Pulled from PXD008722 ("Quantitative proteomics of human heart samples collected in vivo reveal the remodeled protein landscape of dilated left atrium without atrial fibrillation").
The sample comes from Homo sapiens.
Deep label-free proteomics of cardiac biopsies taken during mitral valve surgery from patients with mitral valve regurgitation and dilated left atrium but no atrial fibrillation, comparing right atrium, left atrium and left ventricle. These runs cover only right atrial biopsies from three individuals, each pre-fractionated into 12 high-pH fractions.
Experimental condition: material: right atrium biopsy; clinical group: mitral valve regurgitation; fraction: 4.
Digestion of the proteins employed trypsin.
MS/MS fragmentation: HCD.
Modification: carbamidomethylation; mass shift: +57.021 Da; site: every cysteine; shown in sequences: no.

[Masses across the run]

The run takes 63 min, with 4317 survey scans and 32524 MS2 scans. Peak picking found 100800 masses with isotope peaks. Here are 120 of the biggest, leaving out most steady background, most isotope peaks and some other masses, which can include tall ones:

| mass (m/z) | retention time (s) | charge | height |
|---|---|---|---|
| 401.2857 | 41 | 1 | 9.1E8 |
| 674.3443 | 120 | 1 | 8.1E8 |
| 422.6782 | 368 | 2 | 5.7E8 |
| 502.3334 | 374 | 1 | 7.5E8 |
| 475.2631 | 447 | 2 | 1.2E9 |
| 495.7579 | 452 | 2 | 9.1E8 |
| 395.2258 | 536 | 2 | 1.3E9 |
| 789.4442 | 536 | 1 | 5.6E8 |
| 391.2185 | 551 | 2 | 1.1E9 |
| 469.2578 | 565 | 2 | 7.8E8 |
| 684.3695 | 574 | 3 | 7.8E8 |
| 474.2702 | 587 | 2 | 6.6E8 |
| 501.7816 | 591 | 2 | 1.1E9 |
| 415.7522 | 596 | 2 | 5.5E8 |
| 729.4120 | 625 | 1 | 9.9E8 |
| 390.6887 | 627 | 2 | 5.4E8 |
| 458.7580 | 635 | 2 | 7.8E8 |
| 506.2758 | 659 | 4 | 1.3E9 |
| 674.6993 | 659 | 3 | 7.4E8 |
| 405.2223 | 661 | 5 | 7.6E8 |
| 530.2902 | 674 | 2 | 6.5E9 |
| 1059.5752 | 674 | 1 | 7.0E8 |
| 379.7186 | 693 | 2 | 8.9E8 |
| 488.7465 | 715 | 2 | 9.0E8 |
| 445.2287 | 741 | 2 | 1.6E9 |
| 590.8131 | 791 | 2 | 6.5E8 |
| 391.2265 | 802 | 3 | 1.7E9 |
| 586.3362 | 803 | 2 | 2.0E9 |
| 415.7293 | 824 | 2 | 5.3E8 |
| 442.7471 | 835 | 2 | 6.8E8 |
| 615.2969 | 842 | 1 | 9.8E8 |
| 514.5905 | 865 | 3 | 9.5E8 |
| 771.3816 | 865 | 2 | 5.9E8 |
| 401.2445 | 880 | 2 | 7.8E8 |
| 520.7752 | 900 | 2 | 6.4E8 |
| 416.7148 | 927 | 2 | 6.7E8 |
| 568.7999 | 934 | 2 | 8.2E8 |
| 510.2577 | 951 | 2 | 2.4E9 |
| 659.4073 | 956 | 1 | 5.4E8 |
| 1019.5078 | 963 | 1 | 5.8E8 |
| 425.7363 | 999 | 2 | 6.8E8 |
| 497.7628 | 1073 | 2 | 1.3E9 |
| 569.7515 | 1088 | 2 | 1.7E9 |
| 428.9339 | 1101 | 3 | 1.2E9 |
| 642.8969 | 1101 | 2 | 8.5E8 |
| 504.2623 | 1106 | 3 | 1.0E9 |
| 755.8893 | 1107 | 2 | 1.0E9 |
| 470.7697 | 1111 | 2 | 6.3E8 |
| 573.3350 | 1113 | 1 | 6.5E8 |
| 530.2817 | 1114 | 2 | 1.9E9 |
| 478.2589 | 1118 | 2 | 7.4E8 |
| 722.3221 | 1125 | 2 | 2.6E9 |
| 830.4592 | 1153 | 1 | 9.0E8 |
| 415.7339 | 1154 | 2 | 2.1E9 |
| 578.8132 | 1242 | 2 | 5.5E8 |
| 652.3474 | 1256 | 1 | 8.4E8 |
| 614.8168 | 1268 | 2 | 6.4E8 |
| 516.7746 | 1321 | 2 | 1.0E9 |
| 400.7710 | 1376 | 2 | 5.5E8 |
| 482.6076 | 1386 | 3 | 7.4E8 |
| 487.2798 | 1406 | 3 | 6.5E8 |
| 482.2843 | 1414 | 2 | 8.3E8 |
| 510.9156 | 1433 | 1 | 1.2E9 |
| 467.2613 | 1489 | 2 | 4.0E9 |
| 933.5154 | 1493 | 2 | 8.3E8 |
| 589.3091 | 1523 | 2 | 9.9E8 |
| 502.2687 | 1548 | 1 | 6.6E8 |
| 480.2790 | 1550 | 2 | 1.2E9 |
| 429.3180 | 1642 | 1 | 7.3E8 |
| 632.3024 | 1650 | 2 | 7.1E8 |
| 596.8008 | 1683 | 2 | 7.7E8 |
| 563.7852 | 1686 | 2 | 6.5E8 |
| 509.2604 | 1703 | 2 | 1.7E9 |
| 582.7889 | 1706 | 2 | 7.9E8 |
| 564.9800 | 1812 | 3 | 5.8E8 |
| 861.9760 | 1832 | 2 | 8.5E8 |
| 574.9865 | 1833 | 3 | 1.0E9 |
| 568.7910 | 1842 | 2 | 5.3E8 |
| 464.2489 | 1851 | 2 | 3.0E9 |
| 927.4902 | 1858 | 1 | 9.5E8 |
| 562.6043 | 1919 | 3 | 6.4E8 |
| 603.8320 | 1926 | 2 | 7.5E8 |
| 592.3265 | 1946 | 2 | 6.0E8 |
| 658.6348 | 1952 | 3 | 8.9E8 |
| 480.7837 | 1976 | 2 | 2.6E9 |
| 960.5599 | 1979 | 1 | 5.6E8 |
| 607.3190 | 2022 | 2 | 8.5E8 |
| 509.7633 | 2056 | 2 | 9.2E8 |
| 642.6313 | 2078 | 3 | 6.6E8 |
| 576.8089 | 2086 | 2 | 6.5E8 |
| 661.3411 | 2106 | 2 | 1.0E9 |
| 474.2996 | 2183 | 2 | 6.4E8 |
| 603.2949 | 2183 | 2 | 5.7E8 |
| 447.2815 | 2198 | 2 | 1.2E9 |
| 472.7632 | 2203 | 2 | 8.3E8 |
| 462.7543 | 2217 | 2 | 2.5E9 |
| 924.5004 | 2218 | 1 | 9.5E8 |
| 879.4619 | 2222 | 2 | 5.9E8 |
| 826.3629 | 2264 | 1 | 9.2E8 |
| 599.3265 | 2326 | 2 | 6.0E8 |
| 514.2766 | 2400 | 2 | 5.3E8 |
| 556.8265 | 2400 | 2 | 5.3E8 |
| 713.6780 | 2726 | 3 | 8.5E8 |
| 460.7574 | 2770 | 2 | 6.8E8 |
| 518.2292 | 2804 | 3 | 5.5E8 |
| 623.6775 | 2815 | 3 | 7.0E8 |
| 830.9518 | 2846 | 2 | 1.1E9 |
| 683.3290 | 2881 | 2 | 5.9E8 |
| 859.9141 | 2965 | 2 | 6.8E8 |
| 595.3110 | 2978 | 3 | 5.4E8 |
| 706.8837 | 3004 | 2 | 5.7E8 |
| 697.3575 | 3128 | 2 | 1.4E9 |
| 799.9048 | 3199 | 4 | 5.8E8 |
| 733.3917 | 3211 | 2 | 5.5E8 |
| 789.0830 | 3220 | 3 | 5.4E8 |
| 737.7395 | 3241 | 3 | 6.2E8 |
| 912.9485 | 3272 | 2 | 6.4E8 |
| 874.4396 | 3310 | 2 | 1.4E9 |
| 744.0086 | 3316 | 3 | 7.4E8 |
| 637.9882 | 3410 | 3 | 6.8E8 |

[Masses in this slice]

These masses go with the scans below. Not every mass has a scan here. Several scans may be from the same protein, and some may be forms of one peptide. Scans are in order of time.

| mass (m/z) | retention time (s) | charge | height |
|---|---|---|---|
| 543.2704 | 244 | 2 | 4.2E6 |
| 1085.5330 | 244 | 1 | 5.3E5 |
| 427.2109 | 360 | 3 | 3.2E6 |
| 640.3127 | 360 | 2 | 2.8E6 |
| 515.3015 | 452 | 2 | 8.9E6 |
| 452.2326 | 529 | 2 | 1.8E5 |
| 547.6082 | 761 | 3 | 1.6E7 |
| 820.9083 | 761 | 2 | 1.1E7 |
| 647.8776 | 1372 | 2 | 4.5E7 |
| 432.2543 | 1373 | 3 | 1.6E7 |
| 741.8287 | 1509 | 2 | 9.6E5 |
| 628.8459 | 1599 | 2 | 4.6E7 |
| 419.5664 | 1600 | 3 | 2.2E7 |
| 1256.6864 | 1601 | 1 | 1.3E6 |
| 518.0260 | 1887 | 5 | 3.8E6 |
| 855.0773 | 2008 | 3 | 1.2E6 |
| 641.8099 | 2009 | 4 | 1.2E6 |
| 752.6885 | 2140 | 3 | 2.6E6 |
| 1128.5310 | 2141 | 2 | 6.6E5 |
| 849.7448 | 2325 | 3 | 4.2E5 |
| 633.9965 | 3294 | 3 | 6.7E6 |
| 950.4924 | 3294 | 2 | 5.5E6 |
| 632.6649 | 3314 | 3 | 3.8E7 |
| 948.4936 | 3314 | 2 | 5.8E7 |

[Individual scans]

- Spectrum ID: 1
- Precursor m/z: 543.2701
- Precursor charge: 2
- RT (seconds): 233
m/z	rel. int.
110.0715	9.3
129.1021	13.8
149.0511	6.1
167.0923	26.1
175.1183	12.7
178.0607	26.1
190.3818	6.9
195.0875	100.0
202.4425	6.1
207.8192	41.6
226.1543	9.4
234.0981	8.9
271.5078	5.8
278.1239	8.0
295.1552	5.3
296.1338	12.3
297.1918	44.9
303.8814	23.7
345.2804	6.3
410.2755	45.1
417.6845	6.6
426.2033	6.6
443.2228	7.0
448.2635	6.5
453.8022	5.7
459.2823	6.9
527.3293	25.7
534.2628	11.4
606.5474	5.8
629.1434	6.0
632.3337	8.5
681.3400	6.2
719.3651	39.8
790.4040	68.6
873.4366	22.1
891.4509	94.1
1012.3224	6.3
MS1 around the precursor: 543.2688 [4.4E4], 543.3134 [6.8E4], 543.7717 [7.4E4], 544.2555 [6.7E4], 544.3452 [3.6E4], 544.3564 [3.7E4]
What it could be:
  GHTASTAPSTR	99%
Source protein: Xin actin-binding repeat-containing protein 1 (XIRP1, Q702N8)
Fragment annotation:
* 110.0715 = Imm-H
* 167.0923 = a2
* 175.1183 = y1
* 195.0875 = b2
* 278.1239 = b3-H2O
* 296.1338 = b3
* 443.2228 = y4-NH3
* 534.2628 = prec-H2O++
* 632.3337 = y6
* 719.3651 = y7
* 790.4040 = y8
* 873.4366 = y9-H2O
* 891.4509 = y9

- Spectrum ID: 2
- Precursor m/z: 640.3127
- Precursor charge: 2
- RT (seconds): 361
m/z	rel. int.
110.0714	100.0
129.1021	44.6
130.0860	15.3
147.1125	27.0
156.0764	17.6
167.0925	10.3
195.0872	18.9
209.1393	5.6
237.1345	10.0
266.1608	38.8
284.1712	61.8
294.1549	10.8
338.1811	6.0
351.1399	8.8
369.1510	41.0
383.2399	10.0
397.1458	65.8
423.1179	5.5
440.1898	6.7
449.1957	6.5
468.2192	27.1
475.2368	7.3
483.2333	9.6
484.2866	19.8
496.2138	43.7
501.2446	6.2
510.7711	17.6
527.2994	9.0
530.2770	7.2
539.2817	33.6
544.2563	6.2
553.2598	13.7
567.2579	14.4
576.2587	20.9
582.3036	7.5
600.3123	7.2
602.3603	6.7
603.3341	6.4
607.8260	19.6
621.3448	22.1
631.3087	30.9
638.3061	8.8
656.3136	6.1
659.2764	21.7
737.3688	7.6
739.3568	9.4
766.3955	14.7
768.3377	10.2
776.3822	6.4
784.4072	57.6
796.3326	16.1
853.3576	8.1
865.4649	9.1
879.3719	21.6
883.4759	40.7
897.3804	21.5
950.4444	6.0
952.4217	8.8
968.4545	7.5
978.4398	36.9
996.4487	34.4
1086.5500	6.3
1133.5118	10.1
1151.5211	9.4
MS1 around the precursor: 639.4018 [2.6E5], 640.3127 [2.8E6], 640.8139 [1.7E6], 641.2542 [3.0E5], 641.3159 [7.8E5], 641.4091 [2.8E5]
What it could be:
  SDGHVYHTVHK	99%
Source protein: Sodium-dependent phosphate transporter 2 (SLC20A2, Q08357)
Fragment annotation:
* 110.0714 = Imm-H
* 129.1021 = y1-H2O
* 130.0860 = y1-NH3
* 147.1125 = y1
* 167.0925 = internal GH-CO
* 195.0872 = internal GH
* 209.1393 = internal HV-CO
* 237.1345 = internal HV
* 266.1608 = y2-H2O
* 284.1712 = y2
* 294.1549 = internal GHV
* 338.1811 = internal HTV
* 369.1510 = a4
* 383.2399 = y3
* 397.1458 = b4
* 440.1898 = b8-H2O++
* 449.1957 = b8++
* 468.2192 = a5
* 475.2368 = internal HTVH
* 484.2866 = y4
* 496.2138 = b5
* 501.2446 = internal VYHT
* 510.7711 = y8++
* 530.2770 = y9-H2O++
* 539.2817 = y9++
* 567.2579 = b10++
* 603.3341 = y5-H2O
* 621.3448 = y5
* 631.3087 = prec-H2O++
* 659.2764 = b6
* 766.3955 = y6-H2O
* 768.3377 = a7
* 784.4072 = y6
* 796.3326 = b7
* 865.4649 = y7-H2O
* 879.3719 = b8-H2O
* 883.4759 = y7
* 897.3804 = b8
* 968.4545 = a9
* 978.4398 = b9-H2O
* 996.4487 = b9
* 1133.5118 = b10

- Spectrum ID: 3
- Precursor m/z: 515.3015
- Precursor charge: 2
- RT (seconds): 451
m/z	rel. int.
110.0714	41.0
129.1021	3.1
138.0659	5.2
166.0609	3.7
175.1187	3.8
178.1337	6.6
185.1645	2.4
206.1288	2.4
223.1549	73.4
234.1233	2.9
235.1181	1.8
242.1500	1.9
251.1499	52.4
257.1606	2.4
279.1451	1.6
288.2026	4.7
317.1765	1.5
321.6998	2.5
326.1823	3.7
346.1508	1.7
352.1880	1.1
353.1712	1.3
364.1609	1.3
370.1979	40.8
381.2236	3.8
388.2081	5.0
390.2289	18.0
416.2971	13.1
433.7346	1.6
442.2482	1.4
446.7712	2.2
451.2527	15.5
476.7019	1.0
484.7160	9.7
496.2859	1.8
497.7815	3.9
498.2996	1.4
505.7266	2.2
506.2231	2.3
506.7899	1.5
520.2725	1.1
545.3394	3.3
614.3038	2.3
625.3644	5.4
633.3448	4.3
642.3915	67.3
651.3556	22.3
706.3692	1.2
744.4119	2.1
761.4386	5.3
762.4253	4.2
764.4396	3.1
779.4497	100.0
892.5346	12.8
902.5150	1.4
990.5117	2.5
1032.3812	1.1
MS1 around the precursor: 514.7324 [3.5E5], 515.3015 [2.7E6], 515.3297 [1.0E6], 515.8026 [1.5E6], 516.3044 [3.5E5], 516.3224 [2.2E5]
What it could be:
  HIHPELRK	99%
Source protein: Xin actin-binding repeat-containing protein 1 (XIRP1, Q702N8) (or a close relative)
Fragment annotation:
* 110.0714 = Imm-H
* 129.1021 = y1-H2O
* 223.1549 = a2
* 235.1181 = internal HP
* 251.1499 = b2
* 321.6998 = y5++
* 346.1508 = internal HPE-H2O
* 364.1609 = internal HPE
* 370.1979 = b3-H2O
* 381.2236 = y6-H2O++
* 388.2081 = b3
* 390.2289 = y6++
* 416.2971 = y3
* 433.7346 = b7-NH3++
* 442.2482 = b7++
* 446.7712 = y7++
* 496.2859 = internal PELR
* 506.7899 = prec-NH3++
* 545.3394 = y4
* 614.3038 = b5
* 625.3644 = y5-NH3
* 642.3915 = y5
* 761.4386 = y6-H2O
* 762.4253 = y6-NH3
* 779.4497 = y6
* 892.5346 = y7

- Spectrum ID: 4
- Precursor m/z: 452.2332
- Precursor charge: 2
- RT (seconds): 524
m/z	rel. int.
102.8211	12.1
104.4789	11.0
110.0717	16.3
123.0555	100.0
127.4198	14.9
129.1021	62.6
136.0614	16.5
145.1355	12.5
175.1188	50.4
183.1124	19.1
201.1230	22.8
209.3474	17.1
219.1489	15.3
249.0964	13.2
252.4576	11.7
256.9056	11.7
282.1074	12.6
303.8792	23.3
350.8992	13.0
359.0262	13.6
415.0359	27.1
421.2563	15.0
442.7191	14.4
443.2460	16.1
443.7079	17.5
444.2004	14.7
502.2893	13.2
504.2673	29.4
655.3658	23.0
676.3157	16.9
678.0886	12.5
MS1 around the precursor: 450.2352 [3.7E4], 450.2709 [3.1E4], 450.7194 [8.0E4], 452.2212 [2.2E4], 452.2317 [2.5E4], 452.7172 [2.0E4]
What it could be: unknown

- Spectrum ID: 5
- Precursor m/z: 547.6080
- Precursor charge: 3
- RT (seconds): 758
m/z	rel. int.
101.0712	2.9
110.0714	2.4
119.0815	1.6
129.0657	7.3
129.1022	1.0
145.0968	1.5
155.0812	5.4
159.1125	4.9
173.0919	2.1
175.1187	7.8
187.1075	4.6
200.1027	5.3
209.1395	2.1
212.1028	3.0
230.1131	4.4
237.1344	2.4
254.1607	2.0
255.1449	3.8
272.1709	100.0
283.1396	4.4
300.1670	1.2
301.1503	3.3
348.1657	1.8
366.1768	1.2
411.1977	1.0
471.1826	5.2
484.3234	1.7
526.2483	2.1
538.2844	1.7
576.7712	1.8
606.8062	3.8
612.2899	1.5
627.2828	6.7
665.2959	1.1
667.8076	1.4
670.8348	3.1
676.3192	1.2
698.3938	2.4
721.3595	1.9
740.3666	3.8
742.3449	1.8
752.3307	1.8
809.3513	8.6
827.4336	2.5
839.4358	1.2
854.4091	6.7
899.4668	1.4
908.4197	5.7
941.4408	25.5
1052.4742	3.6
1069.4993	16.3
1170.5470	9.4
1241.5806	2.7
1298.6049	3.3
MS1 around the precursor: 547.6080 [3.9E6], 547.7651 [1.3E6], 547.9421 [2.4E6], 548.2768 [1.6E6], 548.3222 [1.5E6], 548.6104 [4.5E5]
What it could be:
  AGATQSNIRPGGGSDPR	90%
Source protein: Xin actin-binding repeat-containing protein 1 (XIRP1, Q702N8)
Fragment annotation:
* 101.0712 = a2
* 129.0657 = b2
* 145.0968 = internal AT-CO
* 155.0812 = internal PG
* 173.0919 = internal AT
* 175.1187 = y1
* 200.1027 = b3
* 212.1028 = internal PGG
* 230.1131 = internal TQ
* 254.1607 = y2-H2O
* 255.1449 = y2-NH3
* 272.1709 = y2
* 283.1396 = b4-H2O
* 301.1503 = b4
* 411.1977 = b5-H2O
* 471.1826 = internal PGGGSD
* 606.8062 = y12++
* 627.2828 = y7-H2O
* 670.8348 = y13++
* 676.3192 = b15-H2O++
* 721.3595 = y14++
* 742.3449 = y8
* 899.4668 = b9

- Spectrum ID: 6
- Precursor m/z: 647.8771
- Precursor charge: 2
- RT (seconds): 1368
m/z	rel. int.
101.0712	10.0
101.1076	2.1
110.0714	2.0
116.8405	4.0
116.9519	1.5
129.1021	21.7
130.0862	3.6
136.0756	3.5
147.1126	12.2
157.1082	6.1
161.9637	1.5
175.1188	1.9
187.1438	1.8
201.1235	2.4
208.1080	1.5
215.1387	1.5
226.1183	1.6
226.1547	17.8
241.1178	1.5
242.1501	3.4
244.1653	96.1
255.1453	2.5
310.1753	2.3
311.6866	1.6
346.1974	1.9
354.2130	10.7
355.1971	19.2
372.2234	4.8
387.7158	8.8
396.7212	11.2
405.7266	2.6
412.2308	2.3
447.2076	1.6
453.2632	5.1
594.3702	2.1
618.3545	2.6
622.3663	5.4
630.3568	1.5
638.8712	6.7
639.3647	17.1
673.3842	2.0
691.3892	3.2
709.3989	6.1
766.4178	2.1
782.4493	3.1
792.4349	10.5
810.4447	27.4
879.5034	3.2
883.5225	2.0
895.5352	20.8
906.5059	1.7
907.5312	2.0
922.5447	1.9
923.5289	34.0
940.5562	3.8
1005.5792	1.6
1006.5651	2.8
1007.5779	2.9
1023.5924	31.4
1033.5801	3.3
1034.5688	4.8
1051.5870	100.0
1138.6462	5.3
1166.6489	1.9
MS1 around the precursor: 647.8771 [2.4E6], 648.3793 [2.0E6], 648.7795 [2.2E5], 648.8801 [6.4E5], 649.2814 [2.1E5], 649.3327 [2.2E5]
What it could be:
  RPASPISTIQPK	99%
Source protein: Complement component C8 gamma chain (C8G, P07360)
Fragment annotation:
* 101.0712 = Imm-Q
* 101.1076 = Imm-K
* 129.1021 = y1-H2O
* 130.0862 = y1-NH3
* 147.1126 = y1
* 187.1438 = internal TI-CO
* 201.1235 = internal IS
* 215.1387 = internal TI
* 226.1183 = internal QP
* 226.1547 = y2-H2O
* 242.1501 = internal IQ
* 244.1653 = y2
* 311.6866 = b6++
* 346.1974 = b7-H2O++
* 354.2130 = y3-H2O
* 372.2234 = y3
* 396.7212 = b8-H2O++
* 405.7266 = b8++
* 412.2308 = b4
* 453.2632 = b9-H2O++
* 594.3702 = a6
* 622.3663 = b6
* 638.8712 = prec-H2O++
* 639.3647 = prec-NH3++
* 673.3842 = y6
* 691.3892 = b7-H2O
* 709.3989 = b7
* 782.4493 = a8
* 792.4349 = b8-H2O
* 810.4447 = b8
* 883.5225 = y8
* 895.5352 = a9
* 906.5059 = b9-NH3
* 923.5289 = b9
* 1023.5924 = a10
* 1033.5801 = b10-H2O
* 1034.5688 = b10-NH3
* 1051.5870 = b10
* 1138.6462 = y11

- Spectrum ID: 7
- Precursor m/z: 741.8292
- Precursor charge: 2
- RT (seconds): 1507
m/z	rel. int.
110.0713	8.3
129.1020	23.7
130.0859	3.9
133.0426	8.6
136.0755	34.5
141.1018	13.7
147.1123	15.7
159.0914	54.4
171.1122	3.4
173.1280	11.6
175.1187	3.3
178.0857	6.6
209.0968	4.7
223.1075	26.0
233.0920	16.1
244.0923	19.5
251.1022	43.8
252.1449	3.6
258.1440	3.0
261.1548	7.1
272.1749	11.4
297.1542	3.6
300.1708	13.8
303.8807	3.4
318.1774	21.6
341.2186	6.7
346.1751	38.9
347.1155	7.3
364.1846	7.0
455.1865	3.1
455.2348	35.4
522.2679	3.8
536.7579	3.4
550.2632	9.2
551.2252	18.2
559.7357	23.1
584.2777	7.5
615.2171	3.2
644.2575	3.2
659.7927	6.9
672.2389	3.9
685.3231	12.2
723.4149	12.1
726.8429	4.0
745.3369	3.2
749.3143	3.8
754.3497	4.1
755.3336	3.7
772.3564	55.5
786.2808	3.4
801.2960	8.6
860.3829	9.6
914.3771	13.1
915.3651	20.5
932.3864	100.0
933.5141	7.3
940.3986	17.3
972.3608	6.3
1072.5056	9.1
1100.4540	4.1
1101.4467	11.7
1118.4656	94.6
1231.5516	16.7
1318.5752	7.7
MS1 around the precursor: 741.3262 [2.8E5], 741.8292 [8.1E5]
What it could be: unidentified

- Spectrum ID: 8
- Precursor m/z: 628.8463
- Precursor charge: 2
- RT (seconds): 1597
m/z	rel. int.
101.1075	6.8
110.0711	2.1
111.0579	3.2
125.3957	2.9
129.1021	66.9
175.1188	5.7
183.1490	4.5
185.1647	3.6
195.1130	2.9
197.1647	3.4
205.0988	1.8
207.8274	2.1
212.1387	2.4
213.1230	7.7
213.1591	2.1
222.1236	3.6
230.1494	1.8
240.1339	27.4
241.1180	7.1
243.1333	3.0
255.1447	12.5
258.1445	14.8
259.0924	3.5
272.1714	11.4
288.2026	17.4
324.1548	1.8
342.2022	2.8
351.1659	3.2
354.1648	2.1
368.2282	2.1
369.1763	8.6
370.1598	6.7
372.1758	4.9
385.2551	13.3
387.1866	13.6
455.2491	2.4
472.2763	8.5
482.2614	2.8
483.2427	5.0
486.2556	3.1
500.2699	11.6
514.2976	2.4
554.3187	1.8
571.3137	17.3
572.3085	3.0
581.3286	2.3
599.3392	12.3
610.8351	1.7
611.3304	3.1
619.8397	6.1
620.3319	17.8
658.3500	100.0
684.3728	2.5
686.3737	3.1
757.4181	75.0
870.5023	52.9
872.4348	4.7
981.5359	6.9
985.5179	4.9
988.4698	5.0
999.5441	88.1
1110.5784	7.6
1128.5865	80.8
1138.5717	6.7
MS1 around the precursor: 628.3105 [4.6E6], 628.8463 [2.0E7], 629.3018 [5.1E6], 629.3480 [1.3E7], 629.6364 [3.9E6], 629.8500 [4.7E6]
What it could be:
  KEELVSGELPR	99%
Source protein: Xin actin-binding repeat-containing protein 1 (XIRP1, Q702N8)
Fragment annotation:
* 101.1075 = a1
* 175.1188 = y1
* 185.1647 = internal LV-CO
* 213.1591 = internal LV
* 230.1494 = a2
* 240.1339 = b2-H2O
* 241.1180 = b2-NH3
* 243.1333 = internal EL
* 255.1447 = y2-NH3
* 258.1445 = b2
* 259.0924 = internal EE
* 272.1714 = y2
* 342.2022 = internal ELV
* 354.1648 = internal EEL-H2O
* 368.2282 = y3-NH3
* 369.1763 = b3-H2O
* 370.1598 = b3-NH3
* 372.1758 = internal EEL
* 385.2551 = y3
* 387.1866 = b3
* 472.2763 = a4
* 482.2614 = b4-H2O
* 483.2427 = b4-NH3
* 500.2699 = b4
* 514.2976 = y4
* 571.3137 = y5
* 581.3286 = b5-H2O
* 599.3392 = b5
* 619.8397 = prec-H2O++
* 620.3319 = prec-NH3++
* 658.3500 = y6
* 686.3737 = b6
* 757.4181 = y7
* 870.5023 = y8
* 872.4348 = b8
* 981.5359 = y9-H2O
* 985.5179 = b9
* 999.5441 = y9
* 1110.5784 = y10-H2O
* 1128.5865 = y10

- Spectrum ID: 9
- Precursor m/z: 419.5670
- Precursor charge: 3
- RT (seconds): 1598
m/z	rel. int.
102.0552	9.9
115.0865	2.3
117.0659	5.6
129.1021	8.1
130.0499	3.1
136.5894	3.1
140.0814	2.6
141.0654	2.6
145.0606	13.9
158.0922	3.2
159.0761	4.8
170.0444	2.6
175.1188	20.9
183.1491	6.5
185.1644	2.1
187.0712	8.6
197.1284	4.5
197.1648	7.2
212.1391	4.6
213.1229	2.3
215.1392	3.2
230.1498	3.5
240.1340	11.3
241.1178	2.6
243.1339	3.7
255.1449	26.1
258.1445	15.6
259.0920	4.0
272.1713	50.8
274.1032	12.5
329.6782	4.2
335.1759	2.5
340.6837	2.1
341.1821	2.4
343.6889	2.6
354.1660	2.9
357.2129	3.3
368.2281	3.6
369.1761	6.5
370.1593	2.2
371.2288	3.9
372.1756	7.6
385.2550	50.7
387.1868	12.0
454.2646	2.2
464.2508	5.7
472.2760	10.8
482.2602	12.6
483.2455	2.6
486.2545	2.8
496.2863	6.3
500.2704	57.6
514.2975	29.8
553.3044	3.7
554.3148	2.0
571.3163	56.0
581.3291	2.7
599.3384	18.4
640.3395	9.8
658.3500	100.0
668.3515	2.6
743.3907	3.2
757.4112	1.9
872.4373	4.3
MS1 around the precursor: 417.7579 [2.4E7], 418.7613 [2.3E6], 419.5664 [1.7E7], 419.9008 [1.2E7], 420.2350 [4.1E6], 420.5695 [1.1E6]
The same neutral mass as scan 8, at another charge and at about the same time. Shared peaks include that scan's b5, b8, y1, y2, y3, y4, y5 and y6.
What it could be:
  KEELVSGELPR	99%
Source protein: Xin actin-binding repeat-containing protein 1 (XIRP1, Q702N8)
Fragment annotation:
* 102.0552 = Imm-E
* 117.0659 = internal SG-CO
* 136.5894 = y2++
* 145.0606 = internal SG
* 158.0922 = y1-NH3
* 159.0761 = internal GE-CO
* 175.1188 = y1
* 187.0712 = internal GE
* 215.1392 = internal EL-CO
* 230.1498 = a2
* 240.1340 = b2-H2O
* 241.1178 = b2-NH3
* 243.1339 = internal EL
* 255.1449 = y2-NH3
* 258.1445 = b2
* 259.0920 = internal EE
* 272.1713 = y2
* 274.1032 = internal SGE
* 329.6782 = y6++
* 335.1759 = b6-NH3++
* 343.6889 = b6++
* 354.1660 = internal EEL-H2O
* 357.2129 = internal LVSG
* 368.2281 = y3-NH3
* 369.1761 = b3-H2O
* 370.1593 = b3-NH3
* 372.1756 = internal EEL
* 385.2550 = y3
* 387.1868 = b3
* 472.2760 = a4
* 482.2602 = b4-H2O
* 483.2455 = b4-NH3
* 496.2863 = y4-H2O
* 500.2704 = b4
* 514.2975 = y4
* 553.3044 = y5-H2O
* 571.3163 = y5
* 581.3291 = b5-H2O
* 599.3384 = b5
* 640.3395 = y6-H2O
* 658.3500 = y6
* 743.3907 = b7
* 872.4373 = b8

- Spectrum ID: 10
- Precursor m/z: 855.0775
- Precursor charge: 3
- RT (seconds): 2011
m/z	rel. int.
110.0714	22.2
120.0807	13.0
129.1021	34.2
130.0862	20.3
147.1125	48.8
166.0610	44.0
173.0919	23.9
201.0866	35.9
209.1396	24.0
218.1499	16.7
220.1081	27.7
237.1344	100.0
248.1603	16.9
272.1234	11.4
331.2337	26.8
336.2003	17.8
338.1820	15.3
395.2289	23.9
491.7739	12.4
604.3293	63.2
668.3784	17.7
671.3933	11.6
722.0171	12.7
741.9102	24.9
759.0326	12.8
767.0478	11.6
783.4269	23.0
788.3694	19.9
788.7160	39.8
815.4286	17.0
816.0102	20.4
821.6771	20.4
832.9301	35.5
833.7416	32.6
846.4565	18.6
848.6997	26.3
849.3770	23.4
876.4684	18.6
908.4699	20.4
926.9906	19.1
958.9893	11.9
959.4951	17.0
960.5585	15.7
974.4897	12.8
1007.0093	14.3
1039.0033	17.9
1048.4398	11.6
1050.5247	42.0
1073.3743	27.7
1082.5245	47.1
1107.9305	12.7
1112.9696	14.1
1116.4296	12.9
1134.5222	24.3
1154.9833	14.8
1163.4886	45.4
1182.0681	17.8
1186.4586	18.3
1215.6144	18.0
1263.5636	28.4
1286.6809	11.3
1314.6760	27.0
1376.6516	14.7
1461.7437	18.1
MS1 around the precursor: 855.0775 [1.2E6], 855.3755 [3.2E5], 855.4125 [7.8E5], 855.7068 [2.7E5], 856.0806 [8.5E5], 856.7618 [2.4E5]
What it could be:
  AEAQSCTWM(ox)FKPQPVDRPVGSR	99%
Source protein: Xin actin-binding repeat-containing protein 1 (XIRP1, Q702N8)
Fragment annotation:
* 120.0807 = Imm-F
* 173.0919 = a2
* 201.0866 = b2
* 272.1234 = b3
* 336.2003 = y6++
* 491.7739 = y9++
* 604.3293 = y11++
* 668.3784 = y12++
* 671.3933 = y6
* 741.9102 = y13++
* 783.4269 = y14-CH4SO++
* 815.4286 = y14++
* 833.7416 = prec-CH4SO+++
* 876.4684 = y15-CH4SO++
* 908.4699 = y15++
* 926.9906 = y16-CH4SO++
* 958.9893 = y16++
* 959.4951 = y16++ iso1
* 1007.0093 = y17-CH4SO++
* 1039.0033 = y17++
* 1050.5247 = y18-CH4SO++
* 1082.5245 = y18++
* 1182.0681 = y20++

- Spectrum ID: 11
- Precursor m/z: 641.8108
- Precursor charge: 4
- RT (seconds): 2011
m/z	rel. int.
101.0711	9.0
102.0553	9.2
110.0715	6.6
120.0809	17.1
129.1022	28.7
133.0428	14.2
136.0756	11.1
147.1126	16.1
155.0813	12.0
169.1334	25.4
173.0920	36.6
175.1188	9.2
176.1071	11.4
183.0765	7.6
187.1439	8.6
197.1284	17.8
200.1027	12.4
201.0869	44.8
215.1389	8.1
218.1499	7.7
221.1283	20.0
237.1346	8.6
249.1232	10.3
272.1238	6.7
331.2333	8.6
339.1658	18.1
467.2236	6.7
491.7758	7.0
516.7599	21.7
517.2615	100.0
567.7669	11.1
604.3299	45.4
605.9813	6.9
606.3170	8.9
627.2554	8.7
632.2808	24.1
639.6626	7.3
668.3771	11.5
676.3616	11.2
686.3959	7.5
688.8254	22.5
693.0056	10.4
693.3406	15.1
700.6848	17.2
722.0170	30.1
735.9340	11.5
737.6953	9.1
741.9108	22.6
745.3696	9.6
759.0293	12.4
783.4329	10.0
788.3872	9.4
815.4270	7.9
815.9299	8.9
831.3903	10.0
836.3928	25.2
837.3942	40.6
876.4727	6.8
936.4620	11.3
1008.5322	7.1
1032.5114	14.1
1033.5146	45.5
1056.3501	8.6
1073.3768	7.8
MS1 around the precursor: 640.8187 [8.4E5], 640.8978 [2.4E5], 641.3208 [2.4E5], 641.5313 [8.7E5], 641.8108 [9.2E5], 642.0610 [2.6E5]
What it could be:
  AEAQSCTWM(ox)FKPQPVDRPVGSR picked at isotope +1	95%
Source protein: Xin actin-binding repeat-containing protein 1 (XIRP1, Q702N8)
Fragment annotation:
* 101.0711 = Imm-Q
* 102.0553 = Imm-E
* 120.0809 = Imm-F
* 133.0428 = Imm-C(cam)
* 173.0920 = a2
* 175.1188 = y1
* 183.0765 = b2-H2O
* 201.0869 = b2
* 272.1238 = b3
* 491.7758 = y9++
* 604.3299 = y11++
* 605.9813 = y15+++
* 606.3170 = y15+++ iso1
* 639.6626 = y16+++
* 668.3771 = y12++
* 693.0056 = y17+++
* 693.3406 = y17+++ iso1
* 722.0170 = y18+++
* 741.9108 = y13++
* 783.4329 = y14-CH4SO++
* 788.3872 = y20+++
* 815.4270 = y14++
* 815.9299 = y14++ iso1
* 831.3903 = y21+++

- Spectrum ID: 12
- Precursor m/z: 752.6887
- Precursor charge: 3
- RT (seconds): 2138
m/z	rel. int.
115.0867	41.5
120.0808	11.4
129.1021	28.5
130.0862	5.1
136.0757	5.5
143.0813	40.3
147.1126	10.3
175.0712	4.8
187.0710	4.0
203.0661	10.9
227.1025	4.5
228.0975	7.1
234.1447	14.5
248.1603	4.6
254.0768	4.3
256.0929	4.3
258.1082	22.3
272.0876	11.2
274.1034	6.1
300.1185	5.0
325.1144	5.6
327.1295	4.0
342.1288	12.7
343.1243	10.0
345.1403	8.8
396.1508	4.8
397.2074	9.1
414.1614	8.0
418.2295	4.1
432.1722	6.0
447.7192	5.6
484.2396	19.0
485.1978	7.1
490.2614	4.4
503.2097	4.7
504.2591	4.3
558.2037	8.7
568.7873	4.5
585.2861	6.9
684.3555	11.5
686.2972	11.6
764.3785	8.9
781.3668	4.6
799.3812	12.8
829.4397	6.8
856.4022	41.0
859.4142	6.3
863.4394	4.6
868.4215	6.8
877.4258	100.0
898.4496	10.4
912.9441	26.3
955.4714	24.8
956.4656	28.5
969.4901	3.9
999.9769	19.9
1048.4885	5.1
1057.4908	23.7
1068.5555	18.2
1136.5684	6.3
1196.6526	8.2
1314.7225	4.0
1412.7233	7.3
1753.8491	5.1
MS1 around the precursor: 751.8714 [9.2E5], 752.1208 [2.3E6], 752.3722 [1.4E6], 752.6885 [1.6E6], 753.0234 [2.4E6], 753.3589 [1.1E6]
What it could be:
  AADSSAPEDSEKLVGDTVSYSK	99%
Source protein: Sodium-dependent phosphate transporter 2 (SLC20A2, Q08357)
Fragment annotation:
* 115.0867 = a2
* 129.1021 = y1-H2O
* 130.0862 = y1-NH3
* 136.0757 = Imm-Y
* 143.0813 = b2
* 147.1126 = y1
* 175.0712 = internal SS
* 187.0710 = internal AD
* 203.0661 = internal DS
* 227.1025 = internal PE
* 234.1447 = y2
* 256.0929 = internal ADS-H2O
* 258.1082 = b3
* 274.1034 = internal ADS
* 327.1295 = b4-H2O
* 342.1288 = internal PED
* 345.1403 = b4
* 397.2074 = y3
* 414.1614 = b5-H2O
* 432.1722 = b5
* 484.2396 = y4
* 485.1978 = b6-H2O
* 503.2097 = b6
* 558.2037 = internal PEDSE
* 684.3555 = y6
* 686.2972 = internal PEDSEK
* 764.3785 = y14++
* 781.3668 = y7-H2O
* 799.3812 = y7
* 856.4022 = y8
* 868.4215 = y16-H2O++
* 877.4258 = y16++
* 912.9441 = y17++
* 955.4714 = y9
* 956.4656 = y18++
* 999.9769 = y19++
* 1048.4885 = y20-H2O++
* 1057.4908 = y20++
* 1068.5555 = y10
* 1196.6526 = y11
* 1412.7233 = y13
* 1753.8491 = y16

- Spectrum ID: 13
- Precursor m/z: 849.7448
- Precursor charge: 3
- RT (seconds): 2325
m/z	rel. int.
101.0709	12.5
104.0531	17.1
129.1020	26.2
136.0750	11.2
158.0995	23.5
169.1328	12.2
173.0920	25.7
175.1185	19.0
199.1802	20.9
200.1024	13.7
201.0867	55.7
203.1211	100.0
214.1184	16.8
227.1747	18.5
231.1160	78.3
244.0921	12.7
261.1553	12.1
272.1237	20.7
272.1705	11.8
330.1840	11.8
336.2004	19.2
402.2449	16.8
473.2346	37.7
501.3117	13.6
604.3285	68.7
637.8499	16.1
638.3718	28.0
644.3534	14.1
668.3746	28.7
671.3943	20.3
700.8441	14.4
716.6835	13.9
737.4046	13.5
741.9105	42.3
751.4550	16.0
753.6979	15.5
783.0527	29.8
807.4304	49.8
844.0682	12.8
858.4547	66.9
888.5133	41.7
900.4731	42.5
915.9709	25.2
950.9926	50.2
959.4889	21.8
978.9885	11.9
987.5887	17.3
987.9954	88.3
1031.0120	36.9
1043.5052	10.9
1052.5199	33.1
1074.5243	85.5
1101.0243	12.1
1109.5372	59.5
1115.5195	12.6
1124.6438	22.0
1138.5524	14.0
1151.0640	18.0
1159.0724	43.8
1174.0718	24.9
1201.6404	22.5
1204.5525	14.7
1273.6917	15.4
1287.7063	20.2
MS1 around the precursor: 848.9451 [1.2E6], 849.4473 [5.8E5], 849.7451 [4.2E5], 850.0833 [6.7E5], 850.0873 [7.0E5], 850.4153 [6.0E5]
Against scan 10, the neutral mass is about 16.00 Da lighter. The peaks in common include scan 10's b2, b3, y6, y6++, y11++, y12++ and y13++. Shifted by that mass, divided by the ion's charge: scan 10's y14++ to 807.4304, y15++ to 900.4731, y16++ to 950.9926, y17++ to 1031.0120, y18++ to 1074.5243.
What it could be:
  AEAQSCTWMFKPQPVDRPVGSR	99%
Source protein: Xin actin-binding repeat-containing protein 1 (XIRP1, Q702N8)
Fragment annotation:
* 101.0709 = Imm-Q
* 104.0531 = Imm-M
* 173.0920 = a2
* 175.1185 = y1
* 201.0867 = b2
* 272.1237 = b3
* 336.2004 = y6++
* 604.3285 = y11++
* 668.3746 = y12++
* 671.3943 = y6
* 741.9105 = y13++
* 783.0527 = y20+++
* 807.4304 = y14++
* 844.0682 = prec-NH3+++
* 900.4731 = y15++
* 950.9926 = y16++
* 1031.0120 = y17++
* 1074.5243 = y18++
* 1138.5524 = y19++
* 1174.0718 = y20++

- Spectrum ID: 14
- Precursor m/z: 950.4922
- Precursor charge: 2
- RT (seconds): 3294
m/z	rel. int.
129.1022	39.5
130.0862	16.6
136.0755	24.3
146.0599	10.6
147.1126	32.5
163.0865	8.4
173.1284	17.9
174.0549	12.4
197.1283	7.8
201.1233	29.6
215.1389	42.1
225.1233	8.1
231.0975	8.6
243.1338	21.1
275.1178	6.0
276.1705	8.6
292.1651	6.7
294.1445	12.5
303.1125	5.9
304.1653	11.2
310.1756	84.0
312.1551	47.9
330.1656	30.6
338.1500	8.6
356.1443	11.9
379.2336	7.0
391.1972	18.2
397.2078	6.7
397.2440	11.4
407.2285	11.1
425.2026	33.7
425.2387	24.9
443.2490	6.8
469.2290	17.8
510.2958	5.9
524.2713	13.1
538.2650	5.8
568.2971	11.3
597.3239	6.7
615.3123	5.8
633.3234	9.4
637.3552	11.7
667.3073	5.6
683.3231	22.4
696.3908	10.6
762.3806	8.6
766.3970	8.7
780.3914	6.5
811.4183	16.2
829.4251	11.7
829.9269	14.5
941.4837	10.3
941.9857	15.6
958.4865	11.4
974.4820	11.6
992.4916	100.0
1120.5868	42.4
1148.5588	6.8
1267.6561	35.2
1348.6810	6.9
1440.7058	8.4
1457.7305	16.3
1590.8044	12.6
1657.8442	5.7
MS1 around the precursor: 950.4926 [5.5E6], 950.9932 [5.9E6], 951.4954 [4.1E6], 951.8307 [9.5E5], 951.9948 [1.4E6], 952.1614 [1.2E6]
What it could be:
  EISLW(kyn)FKPEELVDYK	90%
Source protein: Nucleoside diphosphate kinase B (NME2, P22392)
Fragment annotation:
* 129.1022 = y1-H2O
* 130.0862 = y1-NH3
* 136.0755 = Imm-Y
* 147.1126 = y1
* 173.1284 = internal IS-CO
* 201.1233 = internal IS
* 215.1389 = a2
* 225.1233 = b2-H2O
* 243.1338 = b2
* 276.1705 = internal FK
* 292.1651 = y2-H2O
* 304.1653 = internal LW(kyn)
* 310.1756 = y2
* 312.1551 = b3-H2O
* 330.1656 = b3
* 338.1500 = internal W(kyn)F
* 356.1443 = internal PEE
* 391.1972 = internal SLW(kyn)
* 425.2026 = y3
* 425.2387 = b4-H2O
* 443.2490 = b4
* 469.2290 = internal PEEL
* 524.2713 = y4
* 538.2650 = internal SLW(kyn)F
* 568.2971 = internal PEELV
* 615.3123 = b5-H2O
* 633.3234 = b5
* 637.3552 = y5
* 683.3231 = internal PEELVD
* 762.3806 = b6-H2O
* 766.3970 = y6
* 780.3914 = b6
* 829.4251 = y13++
* 829.9269 = y13++ iso1
* 941.4837 = prec-H2O++
* 941.9857 = prec-H2O++ iso1
* 974.4820 = y8-H2O
* 992.4916 = y8
* 1120.5868 = y9
* 1267.6561 = y10
* 1440.7058 = y11-NH3
* 1457.7305 = y11
* 1590.8044 = b13
* 1657.8442 = y13

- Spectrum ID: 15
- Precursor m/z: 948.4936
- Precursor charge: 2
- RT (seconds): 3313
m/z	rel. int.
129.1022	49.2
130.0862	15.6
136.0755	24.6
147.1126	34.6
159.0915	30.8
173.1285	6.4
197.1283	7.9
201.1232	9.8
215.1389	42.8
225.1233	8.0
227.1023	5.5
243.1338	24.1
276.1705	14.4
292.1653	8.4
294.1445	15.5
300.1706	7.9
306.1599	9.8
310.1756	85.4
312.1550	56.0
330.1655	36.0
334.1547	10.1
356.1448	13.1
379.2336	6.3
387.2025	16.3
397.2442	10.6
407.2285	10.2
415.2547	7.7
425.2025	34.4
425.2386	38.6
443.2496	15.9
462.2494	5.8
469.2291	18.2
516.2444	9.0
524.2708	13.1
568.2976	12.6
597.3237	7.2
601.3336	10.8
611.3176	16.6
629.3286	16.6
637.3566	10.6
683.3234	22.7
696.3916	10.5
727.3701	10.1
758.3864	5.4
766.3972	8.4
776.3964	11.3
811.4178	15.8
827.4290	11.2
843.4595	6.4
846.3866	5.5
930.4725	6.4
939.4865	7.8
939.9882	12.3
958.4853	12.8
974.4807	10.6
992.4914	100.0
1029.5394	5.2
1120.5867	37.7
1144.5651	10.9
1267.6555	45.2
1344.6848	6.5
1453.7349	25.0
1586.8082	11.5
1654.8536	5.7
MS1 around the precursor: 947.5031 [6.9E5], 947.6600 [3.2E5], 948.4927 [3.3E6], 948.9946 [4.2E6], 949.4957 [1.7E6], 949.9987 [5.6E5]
Compared with scan 14, this peptide measures about 4.00 Da lighter. Recurring here: scan 14's y2, y3, y4, y5, y6, y8, y9 and y10. Moved by the same mass, divided by the ion's charge: that scan's b5 to 629.3286, b6 to 776.3964, b13 to 1586.8082, y11 to 1453.7349, y13++ to 827.4290.
What it could be:
  EISLWFKPEELVDYK	99%
Source protein: Nucleoside diphosphate kinase B (NME2, P22392)
Fragment annotation:
* 129.1022 = y1-H2O
* 130.0862 = y1-NH3
* 136.0755 = Imm-Y
* 147.1126 = y1
* 159.0915 = Imm-W
* 173.1285 = internal IS-CO
* 201.1232 = internal IS
* 215.1389 = a2
* 225.1233 = b2-H2O
* 227.1023 = internal PE
* 243.1338 = b2
* 276.1705 = internal FK
* 292.1653 = y2-H2O
* 300.1706 = internal LW
* 306.1599 = internal WF-CO
* 310.1756 = y2
* 312.1550 = b3-H2O
* 330.1655 = b3
* 334.1547 = internal WF
* 356.1448 = internal PEE
* 387.2025 = internal SLW
* 415.2547 = a4
* 425.2025 = y3
* 425.2386 = b4-H2O
* 443.2496 = b4
* 462.2494 = internal WFK
* 469.2291 = internal PEEL
* 524.2708 = y4
* 568.2976 = internal PEELV
* 601.3336 = a5
* 611.3176 = b5-H2O
* 629.3286 = b5
* 637.3566 = y5
* 683.3234 = internal PEELVD
* 727.3701 = y11++
* 758.3864 = b6-H2O
* 766.3972 = y6
* 776.3964 = b6
* 827.4290 = y13++
* 939.4865 = prec-H2O++
* 939.9882 = prec-H2O++ iso1
* 974.4807 = y8-H2O
* 992.4914 = y8
* 1120.5867 = y9
* 1267.6555 = y10
* 1453.7349 = y11
* 1586.8082 = b13

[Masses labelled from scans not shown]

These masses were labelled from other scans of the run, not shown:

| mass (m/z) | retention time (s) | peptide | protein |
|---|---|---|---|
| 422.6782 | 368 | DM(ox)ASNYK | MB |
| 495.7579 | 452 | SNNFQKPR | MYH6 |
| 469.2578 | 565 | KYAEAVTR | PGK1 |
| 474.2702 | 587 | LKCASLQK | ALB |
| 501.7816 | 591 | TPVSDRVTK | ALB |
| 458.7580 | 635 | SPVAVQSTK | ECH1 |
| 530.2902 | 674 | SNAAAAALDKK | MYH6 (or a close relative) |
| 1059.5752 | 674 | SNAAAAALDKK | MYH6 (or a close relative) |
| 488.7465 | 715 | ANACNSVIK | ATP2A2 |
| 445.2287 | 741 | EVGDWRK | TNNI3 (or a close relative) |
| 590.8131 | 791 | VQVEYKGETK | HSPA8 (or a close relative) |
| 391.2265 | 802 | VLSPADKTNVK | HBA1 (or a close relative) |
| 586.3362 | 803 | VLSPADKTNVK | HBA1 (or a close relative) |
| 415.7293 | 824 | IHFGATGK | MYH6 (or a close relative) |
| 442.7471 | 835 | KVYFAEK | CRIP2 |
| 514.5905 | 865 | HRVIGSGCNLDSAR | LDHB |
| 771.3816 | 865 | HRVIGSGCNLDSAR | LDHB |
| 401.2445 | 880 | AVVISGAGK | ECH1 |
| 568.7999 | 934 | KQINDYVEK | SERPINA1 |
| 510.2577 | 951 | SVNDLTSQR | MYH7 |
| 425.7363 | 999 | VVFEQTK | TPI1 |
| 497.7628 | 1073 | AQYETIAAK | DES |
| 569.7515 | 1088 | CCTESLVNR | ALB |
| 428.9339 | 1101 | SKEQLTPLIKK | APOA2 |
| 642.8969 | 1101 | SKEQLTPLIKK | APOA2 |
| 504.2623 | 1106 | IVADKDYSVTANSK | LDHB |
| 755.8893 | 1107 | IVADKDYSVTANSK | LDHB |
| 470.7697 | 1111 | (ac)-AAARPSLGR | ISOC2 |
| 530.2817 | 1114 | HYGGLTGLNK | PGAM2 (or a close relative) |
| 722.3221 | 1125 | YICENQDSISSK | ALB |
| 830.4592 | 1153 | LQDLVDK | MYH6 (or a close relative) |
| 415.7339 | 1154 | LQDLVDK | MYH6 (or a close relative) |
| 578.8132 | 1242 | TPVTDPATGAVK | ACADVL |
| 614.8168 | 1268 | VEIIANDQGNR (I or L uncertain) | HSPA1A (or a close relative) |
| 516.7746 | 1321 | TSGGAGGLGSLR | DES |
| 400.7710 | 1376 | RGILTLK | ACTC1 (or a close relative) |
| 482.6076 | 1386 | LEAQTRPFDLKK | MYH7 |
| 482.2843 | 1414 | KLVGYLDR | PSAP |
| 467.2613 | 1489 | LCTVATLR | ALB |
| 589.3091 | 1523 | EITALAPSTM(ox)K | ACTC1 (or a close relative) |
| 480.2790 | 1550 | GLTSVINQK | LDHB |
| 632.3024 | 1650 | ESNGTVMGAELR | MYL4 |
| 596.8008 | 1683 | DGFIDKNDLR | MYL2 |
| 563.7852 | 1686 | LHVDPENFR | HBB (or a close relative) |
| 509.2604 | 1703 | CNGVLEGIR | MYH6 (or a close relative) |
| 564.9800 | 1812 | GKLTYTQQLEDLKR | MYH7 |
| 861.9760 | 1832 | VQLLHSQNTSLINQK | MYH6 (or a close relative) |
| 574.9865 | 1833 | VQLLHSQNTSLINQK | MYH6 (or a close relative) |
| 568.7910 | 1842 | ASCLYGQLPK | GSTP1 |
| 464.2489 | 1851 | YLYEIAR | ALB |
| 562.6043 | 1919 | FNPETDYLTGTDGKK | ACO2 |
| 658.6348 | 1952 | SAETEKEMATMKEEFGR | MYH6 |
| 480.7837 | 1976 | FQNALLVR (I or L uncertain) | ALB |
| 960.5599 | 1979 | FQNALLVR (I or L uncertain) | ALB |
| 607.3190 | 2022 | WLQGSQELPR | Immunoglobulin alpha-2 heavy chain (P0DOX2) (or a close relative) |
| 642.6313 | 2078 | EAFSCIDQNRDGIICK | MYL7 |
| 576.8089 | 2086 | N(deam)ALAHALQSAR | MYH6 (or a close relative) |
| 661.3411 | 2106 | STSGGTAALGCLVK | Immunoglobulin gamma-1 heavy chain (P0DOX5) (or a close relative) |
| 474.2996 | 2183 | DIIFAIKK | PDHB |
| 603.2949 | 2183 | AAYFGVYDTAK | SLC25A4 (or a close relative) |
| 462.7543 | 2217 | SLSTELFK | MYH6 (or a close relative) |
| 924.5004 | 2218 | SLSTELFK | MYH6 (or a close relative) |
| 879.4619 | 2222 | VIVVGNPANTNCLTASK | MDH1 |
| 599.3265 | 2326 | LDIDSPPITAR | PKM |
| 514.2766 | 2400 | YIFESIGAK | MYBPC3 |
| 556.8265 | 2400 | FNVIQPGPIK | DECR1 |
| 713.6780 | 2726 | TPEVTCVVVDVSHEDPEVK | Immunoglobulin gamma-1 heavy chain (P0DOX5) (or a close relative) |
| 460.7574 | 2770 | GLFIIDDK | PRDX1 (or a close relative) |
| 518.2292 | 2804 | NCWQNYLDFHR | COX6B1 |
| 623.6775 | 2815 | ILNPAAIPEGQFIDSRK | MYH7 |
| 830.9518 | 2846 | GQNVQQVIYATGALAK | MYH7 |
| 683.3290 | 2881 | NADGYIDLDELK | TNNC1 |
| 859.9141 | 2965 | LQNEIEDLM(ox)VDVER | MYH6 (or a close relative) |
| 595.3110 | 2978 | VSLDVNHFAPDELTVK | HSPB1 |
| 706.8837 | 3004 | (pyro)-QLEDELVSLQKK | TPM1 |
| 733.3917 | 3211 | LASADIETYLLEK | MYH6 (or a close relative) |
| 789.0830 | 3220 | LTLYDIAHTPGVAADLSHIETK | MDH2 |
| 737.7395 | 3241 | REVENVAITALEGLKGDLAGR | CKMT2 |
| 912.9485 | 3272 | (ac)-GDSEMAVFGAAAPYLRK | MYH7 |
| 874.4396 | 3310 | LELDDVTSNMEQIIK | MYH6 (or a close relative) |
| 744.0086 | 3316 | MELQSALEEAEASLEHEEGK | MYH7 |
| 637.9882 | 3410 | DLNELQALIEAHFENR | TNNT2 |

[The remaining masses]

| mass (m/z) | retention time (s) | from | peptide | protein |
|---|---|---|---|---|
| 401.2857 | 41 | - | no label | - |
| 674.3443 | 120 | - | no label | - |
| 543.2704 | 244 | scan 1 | GHTASTAPSTR | XIRP1 |
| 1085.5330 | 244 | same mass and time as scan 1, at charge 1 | GHTASTAPSTR | XIRP1 |
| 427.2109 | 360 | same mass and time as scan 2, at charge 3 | SDGHVYHTVHK | SLC20A2 |
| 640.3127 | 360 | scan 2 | SDGHVYHTVHK | SLC20A2 |
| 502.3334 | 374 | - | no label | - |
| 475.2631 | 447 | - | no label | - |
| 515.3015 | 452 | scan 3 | HIHPELRK | XIRP1 (or a close relative) |
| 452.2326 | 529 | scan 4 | no label | - |
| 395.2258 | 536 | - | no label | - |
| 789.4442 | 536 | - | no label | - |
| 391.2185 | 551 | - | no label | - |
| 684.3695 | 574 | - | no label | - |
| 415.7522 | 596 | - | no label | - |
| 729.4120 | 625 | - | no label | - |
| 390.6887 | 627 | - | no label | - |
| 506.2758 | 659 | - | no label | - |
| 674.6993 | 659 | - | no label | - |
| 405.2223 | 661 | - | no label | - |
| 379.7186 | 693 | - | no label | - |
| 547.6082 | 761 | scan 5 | AGATQSNIRPGGGSDPR | XIRP1 |
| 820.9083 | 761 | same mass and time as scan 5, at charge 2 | AGATQSNIRPGGGSDPR | XIRP1 |
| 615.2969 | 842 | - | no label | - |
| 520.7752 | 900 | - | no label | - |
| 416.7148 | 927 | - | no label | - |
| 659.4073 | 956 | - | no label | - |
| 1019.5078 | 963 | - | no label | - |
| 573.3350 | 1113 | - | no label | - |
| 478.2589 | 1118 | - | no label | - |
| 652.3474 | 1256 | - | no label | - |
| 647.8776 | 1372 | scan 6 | RPASPISTIQPK | C8G |
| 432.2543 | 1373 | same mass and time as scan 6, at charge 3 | RPASPISTIQPK | C8G |
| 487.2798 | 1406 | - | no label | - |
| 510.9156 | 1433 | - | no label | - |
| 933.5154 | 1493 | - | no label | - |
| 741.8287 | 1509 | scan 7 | no label | - |
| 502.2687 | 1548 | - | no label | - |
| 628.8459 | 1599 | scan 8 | KEELVSGELPR | XIRP1 |
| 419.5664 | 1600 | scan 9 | KEELVSGELPR | XIRP1 |
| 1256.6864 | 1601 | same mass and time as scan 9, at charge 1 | KEELVSGELPR | XIRP1 |
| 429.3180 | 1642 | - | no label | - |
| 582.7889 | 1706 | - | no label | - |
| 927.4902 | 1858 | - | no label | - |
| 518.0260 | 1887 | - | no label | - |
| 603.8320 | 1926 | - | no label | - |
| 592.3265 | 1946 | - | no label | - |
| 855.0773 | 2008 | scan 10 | AEAQSCTWM(ox)FKPQPVDRPVGSR | XIRP1 |
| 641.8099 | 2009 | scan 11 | AEAQSCTWM(ox)FKPQPVDRPVGSR picked at isotope +1 | XIRP1 |
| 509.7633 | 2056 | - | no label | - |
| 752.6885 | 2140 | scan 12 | AADSSAPEDSEKLVGDTVSYSK | SLC20A2 |
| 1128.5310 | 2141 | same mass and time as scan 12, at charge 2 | AADSSAPEDSEKLVGDTVSYSK | SLC20A2 |
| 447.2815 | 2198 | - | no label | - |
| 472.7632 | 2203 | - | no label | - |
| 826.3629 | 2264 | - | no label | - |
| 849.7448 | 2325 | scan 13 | AEAQSCTWMFKPQPVDRPVGSR | XIRP1 |
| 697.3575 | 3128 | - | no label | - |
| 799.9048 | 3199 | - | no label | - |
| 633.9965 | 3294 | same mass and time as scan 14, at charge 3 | EISLW(kyn)FKPEELVDYK | NME2 |
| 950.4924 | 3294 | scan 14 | EISLW(kyn)FKPEELVDYK | NME2 |
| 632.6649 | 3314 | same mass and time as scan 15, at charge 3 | EISLWFKPEELVDYK | NME2 |
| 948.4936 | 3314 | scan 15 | EISLWFKPEELVDYK | NME2 |

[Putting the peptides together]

- Scans 1, 3, 5, 8, 9, 10, 11 and 13: 5 peptides of Xin actin-binding repeat-containing protein 1 (XIRP1, Q702N8). These scans cover residues 60-67, 621-642, 819-829, 1096-1112 and 1635-1645 of its 1843 residues. 1 of the peptides could also come from a close relative.
- Scans 2 and 12: 2 peptides of Sodium-dependent phosphate transporter 2 (SLC20A2, Q08357). These scans cover residues 339-349 and 404-425 of its 652 residues.